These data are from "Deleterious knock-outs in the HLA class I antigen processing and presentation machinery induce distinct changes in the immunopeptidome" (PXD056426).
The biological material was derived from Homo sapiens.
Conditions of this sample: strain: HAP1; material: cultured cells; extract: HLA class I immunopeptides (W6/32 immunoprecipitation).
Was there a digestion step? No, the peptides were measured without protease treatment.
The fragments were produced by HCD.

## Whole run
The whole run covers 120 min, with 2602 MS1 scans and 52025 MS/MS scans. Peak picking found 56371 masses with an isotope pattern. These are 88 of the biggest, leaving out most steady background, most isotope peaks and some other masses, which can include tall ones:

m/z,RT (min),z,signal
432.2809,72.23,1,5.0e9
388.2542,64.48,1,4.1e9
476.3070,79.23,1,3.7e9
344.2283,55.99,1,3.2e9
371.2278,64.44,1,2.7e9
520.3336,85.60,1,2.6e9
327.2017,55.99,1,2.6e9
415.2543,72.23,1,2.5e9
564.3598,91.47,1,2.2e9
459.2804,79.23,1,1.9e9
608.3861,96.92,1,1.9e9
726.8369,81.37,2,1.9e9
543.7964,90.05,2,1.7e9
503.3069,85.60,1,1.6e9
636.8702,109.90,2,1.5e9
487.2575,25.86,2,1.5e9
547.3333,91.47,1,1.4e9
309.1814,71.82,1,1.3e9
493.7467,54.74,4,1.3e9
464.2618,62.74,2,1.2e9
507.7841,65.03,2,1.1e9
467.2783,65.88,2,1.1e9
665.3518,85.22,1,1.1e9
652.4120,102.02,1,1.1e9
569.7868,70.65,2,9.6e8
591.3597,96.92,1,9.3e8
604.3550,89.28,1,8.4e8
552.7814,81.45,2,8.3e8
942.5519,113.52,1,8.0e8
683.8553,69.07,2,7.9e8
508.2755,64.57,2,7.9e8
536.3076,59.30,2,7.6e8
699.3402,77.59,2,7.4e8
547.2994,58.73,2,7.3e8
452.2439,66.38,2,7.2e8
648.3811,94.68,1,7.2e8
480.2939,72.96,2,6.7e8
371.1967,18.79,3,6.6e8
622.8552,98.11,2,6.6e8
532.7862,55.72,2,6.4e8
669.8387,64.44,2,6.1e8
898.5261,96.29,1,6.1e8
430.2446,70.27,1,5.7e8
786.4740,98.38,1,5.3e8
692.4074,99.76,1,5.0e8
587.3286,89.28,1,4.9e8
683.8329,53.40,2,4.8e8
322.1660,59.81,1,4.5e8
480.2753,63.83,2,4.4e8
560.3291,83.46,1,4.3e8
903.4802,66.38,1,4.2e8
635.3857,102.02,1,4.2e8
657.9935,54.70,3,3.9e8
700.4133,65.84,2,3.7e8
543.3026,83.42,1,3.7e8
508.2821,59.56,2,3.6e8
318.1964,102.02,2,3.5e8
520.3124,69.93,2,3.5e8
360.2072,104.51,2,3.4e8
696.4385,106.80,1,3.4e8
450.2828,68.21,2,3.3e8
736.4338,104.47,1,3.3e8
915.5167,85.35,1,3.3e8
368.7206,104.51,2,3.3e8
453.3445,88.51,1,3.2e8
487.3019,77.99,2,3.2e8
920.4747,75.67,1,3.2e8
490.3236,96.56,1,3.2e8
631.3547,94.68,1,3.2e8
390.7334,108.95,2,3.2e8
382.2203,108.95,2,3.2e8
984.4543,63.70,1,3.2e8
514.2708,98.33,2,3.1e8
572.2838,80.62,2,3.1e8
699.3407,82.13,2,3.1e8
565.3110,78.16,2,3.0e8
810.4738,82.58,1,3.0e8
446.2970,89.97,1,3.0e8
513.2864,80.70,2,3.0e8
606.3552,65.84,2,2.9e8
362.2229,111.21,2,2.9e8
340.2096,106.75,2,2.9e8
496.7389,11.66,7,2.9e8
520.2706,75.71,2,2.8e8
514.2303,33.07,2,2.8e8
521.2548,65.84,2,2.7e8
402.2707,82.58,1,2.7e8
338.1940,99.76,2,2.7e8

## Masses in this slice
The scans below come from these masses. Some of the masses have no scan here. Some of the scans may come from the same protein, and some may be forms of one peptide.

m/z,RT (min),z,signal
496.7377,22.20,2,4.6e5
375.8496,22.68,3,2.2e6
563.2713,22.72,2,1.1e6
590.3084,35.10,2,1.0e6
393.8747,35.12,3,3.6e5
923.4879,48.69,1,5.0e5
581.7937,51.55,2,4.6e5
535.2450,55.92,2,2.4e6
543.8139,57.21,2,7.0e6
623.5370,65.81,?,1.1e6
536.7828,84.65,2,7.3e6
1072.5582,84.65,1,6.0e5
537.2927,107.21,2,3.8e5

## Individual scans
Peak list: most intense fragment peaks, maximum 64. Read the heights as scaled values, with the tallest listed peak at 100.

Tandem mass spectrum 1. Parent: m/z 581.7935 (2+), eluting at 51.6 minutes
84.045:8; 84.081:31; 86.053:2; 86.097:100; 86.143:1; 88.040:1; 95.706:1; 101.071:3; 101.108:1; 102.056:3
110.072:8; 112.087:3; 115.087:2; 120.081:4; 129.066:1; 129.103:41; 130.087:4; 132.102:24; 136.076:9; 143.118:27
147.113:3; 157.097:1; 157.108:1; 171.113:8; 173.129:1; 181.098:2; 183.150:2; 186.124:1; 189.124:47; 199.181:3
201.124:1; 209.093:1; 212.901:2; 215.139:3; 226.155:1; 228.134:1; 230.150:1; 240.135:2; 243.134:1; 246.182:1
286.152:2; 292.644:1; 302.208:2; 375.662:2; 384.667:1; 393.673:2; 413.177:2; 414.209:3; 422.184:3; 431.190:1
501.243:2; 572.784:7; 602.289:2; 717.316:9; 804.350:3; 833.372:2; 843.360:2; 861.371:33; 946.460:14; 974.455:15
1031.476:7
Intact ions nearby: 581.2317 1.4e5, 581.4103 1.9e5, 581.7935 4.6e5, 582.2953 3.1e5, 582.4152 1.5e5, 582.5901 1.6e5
Matched peaks: 132.102 (y1 +L), 189.124 (y2 +G), 302.208 (y3 +L), 286.152 (b2 +RE), 414.209 (b3 +Q), 501.243 (b4 +S), 602.289 (b5 +T), 717.316 (b6 +D), 804.350 (b7 +S), 861.371 (b8 +G), 431.190 (b8^2), 974.455 (b9 +L), 1031.476 (b10 +G), 171.113 (y2-18), 292.644 (b5-18^2), 393.673 (b7-18^2), 843.360 (b8-18), 422.184 (b8-18^2), 833.372 (a8), 946.460 (a9), 572.784 (parent-18^2), 228.134 (GLG internal), 84.045 (immonium E-18), 86.097 (immonium L/I), 88.040 (immonium D), 101.071 (immonium Q), 102.056 (immonium E), 112.087 (immonium R-17)
Peptide call: REQSTDSGLGL
Confidence: very strong

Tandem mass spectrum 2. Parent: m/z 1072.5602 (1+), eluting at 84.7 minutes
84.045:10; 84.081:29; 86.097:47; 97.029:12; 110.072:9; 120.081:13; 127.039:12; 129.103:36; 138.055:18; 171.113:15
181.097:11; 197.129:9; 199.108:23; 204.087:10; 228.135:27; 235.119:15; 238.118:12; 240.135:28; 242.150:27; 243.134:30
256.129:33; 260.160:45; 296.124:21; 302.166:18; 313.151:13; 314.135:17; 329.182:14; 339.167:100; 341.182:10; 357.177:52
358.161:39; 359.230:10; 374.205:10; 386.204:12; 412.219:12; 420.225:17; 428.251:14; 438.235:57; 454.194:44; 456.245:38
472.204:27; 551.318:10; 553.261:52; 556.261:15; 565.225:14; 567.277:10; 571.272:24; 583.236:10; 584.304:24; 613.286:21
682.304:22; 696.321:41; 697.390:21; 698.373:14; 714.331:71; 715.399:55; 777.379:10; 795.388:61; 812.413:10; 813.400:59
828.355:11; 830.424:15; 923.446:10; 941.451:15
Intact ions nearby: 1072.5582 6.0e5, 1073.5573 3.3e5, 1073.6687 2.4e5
Matched peaks: 260.160 (y2 +QL), 359.230 (y3 +V), 715.399 (y7), 830.424 (y8 +D), 243.134 (b2 +LE), 358.161 (b3 +D), 556.261 (b5 +PT), 613.286 (b6 +G), 714.331 (b7 +T), 813.400 (b8 +V), 941.451 (b9 +Q), 242.150 (y2-18), 697.390 (y7-18), 698.373 (y7-17), 812.413 (y8-18), 696.321 (b7-18), 795.388 (b8-18), 923.446 (b9-18), 238.118 (PTG-18 internal), 256.129 (PTG internal), 296.124 (DPT-18 internal), 314.135 (DPT internal), 329.182 (TVQ internal), 357.177 (PTGT internal), 386.204 (GTVQ internal), 456.245 (PTGTV internal), 584.304 (PTGTVQ internal), 84.045 (immonium E-18), 86.097 (immonium L/I)
Peptide call: LEDPTGTVQL
Confidence: very strong

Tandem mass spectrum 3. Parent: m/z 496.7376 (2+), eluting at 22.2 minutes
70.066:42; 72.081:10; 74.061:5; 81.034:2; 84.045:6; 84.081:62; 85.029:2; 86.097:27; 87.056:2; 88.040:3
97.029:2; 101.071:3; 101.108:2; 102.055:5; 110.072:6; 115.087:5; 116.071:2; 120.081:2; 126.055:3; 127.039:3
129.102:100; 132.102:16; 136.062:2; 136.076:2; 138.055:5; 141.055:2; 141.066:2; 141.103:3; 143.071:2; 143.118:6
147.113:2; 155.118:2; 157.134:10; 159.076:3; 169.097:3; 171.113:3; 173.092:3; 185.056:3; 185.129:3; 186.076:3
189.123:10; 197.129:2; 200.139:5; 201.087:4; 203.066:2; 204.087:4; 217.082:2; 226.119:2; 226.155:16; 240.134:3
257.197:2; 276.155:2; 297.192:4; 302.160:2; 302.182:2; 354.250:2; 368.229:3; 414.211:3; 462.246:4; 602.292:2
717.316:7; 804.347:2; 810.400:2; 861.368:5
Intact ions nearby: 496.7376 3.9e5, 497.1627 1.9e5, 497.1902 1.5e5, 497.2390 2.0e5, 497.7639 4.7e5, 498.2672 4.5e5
Relative to scan 1, the neutral mass is about 170.11 Da lighter. The peaks in common include that scan's b3, b5, b6, b7, b8, y1 and y2.
Matched peaks: 132.102 (y1 +L), 189.123 (y2 +G), 276.155 (y3 +S), 414.211 (b3 +REQ), 602.292 (b5 +ST), 717.316 (b6 +D), 804.347 (b7 +S), 861.368 (b8 +G), 171.113 (y2-18), 74.061 (immonium T), 84.045 (immonium E-18), 86.097 (immonium L/I), 88.040 (immonium D), 101.071 (immonium Q), 102.055 (immonium E)
Peptide call: REQSTDSGL
Confidence: strong

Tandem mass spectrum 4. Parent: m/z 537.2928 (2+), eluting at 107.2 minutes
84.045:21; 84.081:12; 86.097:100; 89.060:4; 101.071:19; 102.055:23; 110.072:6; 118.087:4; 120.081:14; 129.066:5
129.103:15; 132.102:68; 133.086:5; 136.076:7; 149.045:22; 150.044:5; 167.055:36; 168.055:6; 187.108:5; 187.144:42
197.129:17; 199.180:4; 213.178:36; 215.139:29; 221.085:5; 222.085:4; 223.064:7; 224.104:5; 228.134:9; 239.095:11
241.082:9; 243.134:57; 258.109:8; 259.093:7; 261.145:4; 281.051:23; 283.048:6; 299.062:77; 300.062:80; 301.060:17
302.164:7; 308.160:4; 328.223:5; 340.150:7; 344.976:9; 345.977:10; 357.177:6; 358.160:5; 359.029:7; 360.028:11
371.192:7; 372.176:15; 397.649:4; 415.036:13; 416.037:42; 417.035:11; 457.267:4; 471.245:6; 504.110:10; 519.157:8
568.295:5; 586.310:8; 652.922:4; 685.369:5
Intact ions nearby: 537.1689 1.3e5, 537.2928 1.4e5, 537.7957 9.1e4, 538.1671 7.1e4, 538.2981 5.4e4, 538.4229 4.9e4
Matched peaks: 132.102 (y1 +L), 261.145 (y2 +E), 215.139 (b2 +TL), 328.223 (b3 +L), 457.267 (b4 +E), 586.310 (b5 +E), 243.134 (y2-18), 371.192 (y3-18), 372.176 (y3-17), 471.245 (y4-17), 197.129 (b2-18), 568.295 (b5-18), 187.144 (a2), 340.150 (EEV-18 internal), 357.177 (EVQ internal), 358.160 (EEV internal), 84.045 (immonium E-18), 86.097 (immonium L/I), 101.071 (immonium Q), 102.055 (immonium E)
Peptide call: TLLEEVQEL
Confidence: very strong

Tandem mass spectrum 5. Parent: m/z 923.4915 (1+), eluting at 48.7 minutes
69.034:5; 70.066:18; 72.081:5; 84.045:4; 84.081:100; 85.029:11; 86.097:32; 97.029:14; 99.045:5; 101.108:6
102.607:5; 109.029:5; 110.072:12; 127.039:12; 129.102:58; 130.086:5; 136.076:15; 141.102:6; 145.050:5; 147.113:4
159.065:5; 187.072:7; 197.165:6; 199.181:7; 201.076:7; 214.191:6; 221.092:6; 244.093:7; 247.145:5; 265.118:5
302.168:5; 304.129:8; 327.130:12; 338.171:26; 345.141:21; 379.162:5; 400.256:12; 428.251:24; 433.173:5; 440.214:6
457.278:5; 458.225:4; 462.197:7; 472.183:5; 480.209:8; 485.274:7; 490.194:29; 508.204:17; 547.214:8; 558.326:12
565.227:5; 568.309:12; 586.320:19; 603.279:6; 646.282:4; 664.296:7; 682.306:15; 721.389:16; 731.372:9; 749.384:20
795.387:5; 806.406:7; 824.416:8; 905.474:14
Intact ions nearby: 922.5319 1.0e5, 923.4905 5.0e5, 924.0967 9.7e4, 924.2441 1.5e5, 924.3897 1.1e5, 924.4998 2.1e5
Matched peaks: 338.171 (y3 +YGV), 682.306 (y7), 795.387 (y8 +I), 428.251 (b4), 485.274 (b5 +G), 586.320 (b6 +T), 749.384 (b7 +Y), 806.406 (b8 +G), 664.296 (y7-18), 568.309 (b6-18), 731.372 (b7-18), 101.108 (a1), 214.191 (a2), 400.256 (a4), 457.278 (a5), 558.326 (a6), 721.389 (a7), 905.474 (parent-18), 244.093 (GEG internal), 345.141 (GEGT internal), 379.162 (GTYG internal), 72.081 (immonium V), 84.045 (immonium E-18), 84.081 (immonium K-17), 86.097 (immonium L/I), 136.076 (immonium Y)
Peptide call: KIGEGTYGV
Confidence: very strong

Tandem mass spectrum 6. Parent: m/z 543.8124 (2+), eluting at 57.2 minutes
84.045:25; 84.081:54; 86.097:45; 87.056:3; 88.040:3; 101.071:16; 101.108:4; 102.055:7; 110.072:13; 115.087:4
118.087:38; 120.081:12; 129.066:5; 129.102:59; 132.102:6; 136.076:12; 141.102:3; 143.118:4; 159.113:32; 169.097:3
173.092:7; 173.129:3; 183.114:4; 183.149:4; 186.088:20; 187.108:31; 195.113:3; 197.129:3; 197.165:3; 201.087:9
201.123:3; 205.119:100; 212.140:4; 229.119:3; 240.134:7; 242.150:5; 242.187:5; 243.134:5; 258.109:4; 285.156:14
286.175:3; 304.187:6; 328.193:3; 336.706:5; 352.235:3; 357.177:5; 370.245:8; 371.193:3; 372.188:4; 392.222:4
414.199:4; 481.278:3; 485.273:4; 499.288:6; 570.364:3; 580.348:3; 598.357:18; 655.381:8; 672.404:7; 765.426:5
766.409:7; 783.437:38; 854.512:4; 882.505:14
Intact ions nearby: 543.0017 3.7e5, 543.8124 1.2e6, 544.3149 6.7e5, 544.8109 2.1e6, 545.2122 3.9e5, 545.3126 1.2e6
Matched peaks: 118.087 (y1 +V), 205.119 (y2 +S), 304.187 (y3 +V), 242.187 (b2 +KL), 370.245 (b3 +Q), 499.288 (b4 +E), 598.357 (b5 +V), 655.381 (b6 +G), 328.193 (b6^2), 783.437 (b7 +Q), 392.222 (b7^2), 882.505 (b8 +V), 485.273 (b9^2 +S), 187.108 (y2-18), 286.175 (y3-18), 352.235 (b3-18), 481.278 (b4-18), 580.348 (b5-18), 765.426 (b7-18), 766.409 (b7-17), 101.108 (a1), 570.364 (a5), 854.512 (a8), 186.088 (GQ internal), 201.123 (EV-28 internal), 229.119 (EV internal), 242.150 (LQ internal), 258.109 (QE internal), 285.156 (VGQ internal), 357.177 (QEV internal), 371.193 (LQE internal), 372.188 (GQVS internal), 414.199 (QEVG internal), 84.045 (immonium E-18), 84.081 (immonium K-17), 86.097 (immonium L/I), 101.071 (immonium Q), 102.055 (immonium E)
Peptide call: KLQEVGQVSV
Confidence: very strong

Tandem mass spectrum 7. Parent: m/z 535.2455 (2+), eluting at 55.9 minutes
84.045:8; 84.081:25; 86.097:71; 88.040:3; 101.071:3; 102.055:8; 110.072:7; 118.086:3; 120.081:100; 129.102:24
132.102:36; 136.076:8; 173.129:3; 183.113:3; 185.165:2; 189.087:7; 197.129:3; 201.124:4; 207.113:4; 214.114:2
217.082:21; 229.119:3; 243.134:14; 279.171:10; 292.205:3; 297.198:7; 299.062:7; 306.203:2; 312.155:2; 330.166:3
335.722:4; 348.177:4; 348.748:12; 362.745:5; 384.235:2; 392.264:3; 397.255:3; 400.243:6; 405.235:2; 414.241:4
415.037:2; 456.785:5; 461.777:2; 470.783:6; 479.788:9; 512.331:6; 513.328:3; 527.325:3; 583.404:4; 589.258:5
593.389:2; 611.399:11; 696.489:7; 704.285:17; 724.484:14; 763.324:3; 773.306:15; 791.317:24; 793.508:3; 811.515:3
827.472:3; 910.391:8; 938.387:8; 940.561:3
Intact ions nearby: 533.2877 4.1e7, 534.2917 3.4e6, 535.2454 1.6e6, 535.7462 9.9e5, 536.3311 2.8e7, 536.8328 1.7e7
Matched peaks: 132.102 (y1 +L), 279.171 (y2 +F), 589.258 (b5), 704.285 (b6 +D), 791.317 (b7 +S), 938.387 (b8 +F), 773.306 (b7-18), 763.324 (a7), 910.391 (a8), 189.087 (ES-28 internal), 217.082 (ES internal), 84.045 (immonium E-18), 86.097 (immonium L/I), 88.040 (immonium D), 102.055 (immonium E), 120.081 (immonium F)
Peptide call: RESSEDSFL
Confidence: very strong

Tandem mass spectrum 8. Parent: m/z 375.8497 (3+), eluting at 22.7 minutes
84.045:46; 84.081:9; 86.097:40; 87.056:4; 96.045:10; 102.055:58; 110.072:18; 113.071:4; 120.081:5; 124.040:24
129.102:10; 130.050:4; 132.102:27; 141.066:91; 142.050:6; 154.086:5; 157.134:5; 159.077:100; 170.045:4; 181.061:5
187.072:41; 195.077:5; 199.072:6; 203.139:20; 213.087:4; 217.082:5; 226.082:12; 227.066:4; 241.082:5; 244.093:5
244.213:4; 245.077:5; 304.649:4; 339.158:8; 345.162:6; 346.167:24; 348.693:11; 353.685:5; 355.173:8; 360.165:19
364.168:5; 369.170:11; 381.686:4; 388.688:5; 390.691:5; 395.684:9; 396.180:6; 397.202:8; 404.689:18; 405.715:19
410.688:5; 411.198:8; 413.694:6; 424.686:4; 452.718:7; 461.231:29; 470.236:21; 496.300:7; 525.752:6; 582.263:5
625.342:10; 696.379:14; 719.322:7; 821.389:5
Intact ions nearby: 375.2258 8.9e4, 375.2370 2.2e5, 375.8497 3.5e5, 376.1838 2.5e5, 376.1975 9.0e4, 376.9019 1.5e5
Matched peaks: 132.102 (y1 +L), 203.139 (y2 +A), 496.300 (y4 +RH), 625.342 (y5 +E), 696.379 (y6 +A), 348.693 (y6^2), 405.715 (y7^2 +N), 470.236 (y8^2 +E), 187.072 (b2 +GE), 397.202 (y7-17^2), 461.231 (y8-18^2), 525.752 (y9-18^2), 159.077 (a2), 226.082 (EN-18 internal), 244.093 (EN internal), 84.045 (immonium E-18), 86.097 (immonium L/I), 87.056 (immonium N), 102.055 (immonium E), 110.072 (immonium H)
Peptide call: GEENAERHAL
Confidence: very strong

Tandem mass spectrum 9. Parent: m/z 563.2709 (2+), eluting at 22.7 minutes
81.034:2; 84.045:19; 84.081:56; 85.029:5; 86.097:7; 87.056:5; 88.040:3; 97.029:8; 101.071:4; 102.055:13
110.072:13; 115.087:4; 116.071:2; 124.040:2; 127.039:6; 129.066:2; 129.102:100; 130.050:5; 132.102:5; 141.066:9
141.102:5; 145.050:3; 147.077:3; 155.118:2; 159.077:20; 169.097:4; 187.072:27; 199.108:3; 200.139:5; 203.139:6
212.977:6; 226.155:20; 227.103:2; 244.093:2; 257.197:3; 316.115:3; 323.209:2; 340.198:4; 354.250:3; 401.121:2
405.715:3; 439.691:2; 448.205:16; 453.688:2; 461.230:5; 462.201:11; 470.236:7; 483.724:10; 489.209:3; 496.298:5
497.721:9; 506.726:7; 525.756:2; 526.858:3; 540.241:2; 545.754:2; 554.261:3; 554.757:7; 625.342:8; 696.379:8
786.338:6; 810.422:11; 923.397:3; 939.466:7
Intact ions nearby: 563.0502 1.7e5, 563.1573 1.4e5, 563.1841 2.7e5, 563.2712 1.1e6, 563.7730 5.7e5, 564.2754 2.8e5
The same neutral mass as scan 8, at another charge and at about the same time. The peaks in common include scan 8's b2, y1, y2, y4, y5, y6, y7^2 and y8^2.
Matched peaks: 132.102 (y1 +L), 203.139 (y2 +A), 340.198 (y3 +H), 496.298 (y4 +R), 625.342 (y5 +E), 696.379 (y6 +A), 810.422 (y7 +N), 405.715 (y7^2), 939.466 (y8 +E), 470.236 (y8^2), 187.072 (b2 +GE), 316.115 (b3 +E), 786.338 (b7), 923.397 (b8 +H), 462.201 (b8^2), 497.721 (b9^2 +A), 461.230 (y8-18^2), 525.756 (y9-18^2), 453.688 (b8-17^2), 489.209 (b9-17^2), 159.077 (a2), 554.261 (parent-18^2), 554.757 (parent-17^2), 84.045 (immonium E-18), 86.097 (immonium L/I), 87.056 (immonium N), 102.055 (immonium E), 110.072 (immonium H)
Peptide call: GEENAERHAL
Confidence: very strong

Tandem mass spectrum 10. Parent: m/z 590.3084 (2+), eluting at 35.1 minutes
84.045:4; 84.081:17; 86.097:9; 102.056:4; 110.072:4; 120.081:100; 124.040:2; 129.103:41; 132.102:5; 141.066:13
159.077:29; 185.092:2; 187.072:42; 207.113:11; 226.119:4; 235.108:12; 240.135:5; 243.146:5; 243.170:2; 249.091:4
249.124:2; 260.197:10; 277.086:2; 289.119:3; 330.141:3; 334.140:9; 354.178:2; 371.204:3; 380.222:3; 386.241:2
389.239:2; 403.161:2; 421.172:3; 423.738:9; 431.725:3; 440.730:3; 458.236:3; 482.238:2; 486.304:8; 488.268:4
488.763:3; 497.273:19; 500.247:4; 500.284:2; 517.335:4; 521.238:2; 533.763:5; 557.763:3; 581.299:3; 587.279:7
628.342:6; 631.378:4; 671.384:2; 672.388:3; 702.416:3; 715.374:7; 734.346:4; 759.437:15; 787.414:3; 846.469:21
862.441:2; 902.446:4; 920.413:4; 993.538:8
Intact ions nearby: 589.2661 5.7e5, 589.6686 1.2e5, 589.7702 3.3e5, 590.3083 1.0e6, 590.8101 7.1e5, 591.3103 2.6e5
Matched peaks: 132.102 (y1 +L), 260.197 (y2 +K), 389.239 (y3 +E), 517.335 (y4 +K), 631.378 (y5 +N), 702.416 (y6 +A), 759.437 (y7 +G), 380.222 (y7^2), 846.469 (y8 +S), 423.738 (y8^2), 993.538 (y9 +F), 497.273 (y9^2), 187.072 (b2 +GE), 334.140 (b3 +F), 421.172 (b4 +S), 920.413 (b9), 243.170 (y2-17), 488.268 (y9-18^2), 488.763 (y9-17^2), 403.161 (b4-18), 159.077 (a2), 581.299 (parent-18^2), 207.113 (FS-28 internal), 235.108 (FS internal), 243.146 (NK internal), 330.141 (SGAN internal), 371.204 (GANK internal), 386.241 (KEK internal), 500.284 (NKEK internal), 84.045 (immonium E-18), 84.081 (immonium K-17), 86.097 (immonium L/I), 102.056 (immonium E), 120.081 (immonium F)
Peptide call: GEFSGANKEKL
Confidence: very strong

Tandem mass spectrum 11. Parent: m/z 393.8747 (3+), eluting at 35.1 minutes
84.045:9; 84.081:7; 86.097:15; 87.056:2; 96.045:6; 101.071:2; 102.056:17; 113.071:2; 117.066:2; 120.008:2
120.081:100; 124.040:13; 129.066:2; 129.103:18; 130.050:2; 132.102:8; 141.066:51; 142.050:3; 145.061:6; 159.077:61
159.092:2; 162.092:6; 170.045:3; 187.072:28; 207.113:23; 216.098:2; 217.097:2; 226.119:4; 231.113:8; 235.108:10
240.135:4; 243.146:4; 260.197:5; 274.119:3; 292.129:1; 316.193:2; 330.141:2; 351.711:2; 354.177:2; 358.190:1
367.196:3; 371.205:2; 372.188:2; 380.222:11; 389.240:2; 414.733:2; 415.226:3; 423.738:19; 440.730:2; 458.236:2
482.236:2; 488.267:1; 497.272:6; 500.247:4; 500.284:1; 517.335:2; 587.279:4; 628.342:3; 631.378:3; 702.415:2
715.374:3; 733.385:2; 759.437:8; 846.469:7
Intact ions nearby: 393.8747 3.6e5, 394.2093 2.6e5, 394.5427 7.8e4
Same neutral mass as scan 10, in a different charge state and at about the same time. Shared peaks include scan 10's y4, y5, y6, y7, y7^2, y8, y8^2 and y9^2.
Matched peaks: 132.102 (y1 +L), 260.197 (y2 +K), 389.240 (y3 +E), 517.335 (y4 +K), 631.378 (y5 +N), 316.193 (y5^2), 702.415 (y6 +A), 351.711 (y6^2), 759.437 (y7 +G), 380.222 (y7^2), 846.469 (y8 +S), 423.738 (y8^2), 497.272 (y9^2 +F), 187.072 (b2 +GE), 414.733 (y8-18^2), 415.226 (y8-17^2), 488.267 (y9-18^2), 159.077 (a2), 101.071 (GA-28 internal), 117.066 (SG-28 internal), 129.066 (GA internal), 145.061 (SG internal), 207.113 (FS-28 internal), 216.098 (SGA internal), 217.097 (FS-18 internal), 235.108 (FS internal), 243.146 (NK internal), 274.119 (FSG-18 internal), 292.129 (FSG internal), 330.141 (SGAN internal), 354.177 (NKE-18 internal), 371.205 (GANK internal), 372.188 (NKE internal), 500.284 (NKEK internal), 84.045 (immonium E-18), 84.081 (immonium K-17), 86.097 (immonium L/I), 87.056 (immonium N), 102.056 (immonium E), 120.081 (immonium F)
Peptide call: GEFSGANKEKL
Confidence: very strong

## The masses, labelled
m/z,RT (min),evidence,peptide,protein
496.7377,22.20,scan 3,REQSTDSGL,WWTR1
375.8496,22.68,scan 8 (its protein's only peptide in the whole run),GEENAERHAL,DPF1 (rests on one peptide)
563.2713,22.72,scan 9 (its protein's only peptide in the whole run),GEENAERHAL,DPF1 (rests on one peptide)
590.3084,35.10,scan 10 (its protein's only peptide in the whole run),GEFSGANKEKL,TXN (rests on one peptide)
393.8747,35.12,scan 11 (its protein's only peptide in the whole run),GEFSGANKEKL,TXN (rests on one peptide)
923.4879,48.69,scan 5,KIGEGTYGV,CDK1 (or a close relative)
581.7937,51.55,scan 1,REQSTDSGLGL,WWTR1
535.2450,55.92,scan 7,RESSEDSFL,AFDN
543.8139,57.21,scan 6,KLQEVGQVSV,ITGAV
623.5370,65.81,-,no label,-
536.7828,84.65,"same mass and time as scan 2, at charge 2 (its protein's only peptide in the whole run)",LEDPTGTVQL,POLE2 (rests on one peptide)
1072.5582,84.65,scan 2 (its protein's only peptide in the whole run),LEDPTGTVQL,POLE2 (rests on one peptide)
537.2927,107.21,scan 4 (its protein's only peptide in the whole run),TLLEEVQEL,ATP8A2 (rests on one peptide)

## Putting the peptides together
- Scans 1 and 3: 2 peptides of WW domain-containing transcription regulator protein 1 (WWTR1, Q9GZV5). These scans cover residues 308-318 of its 400 residues.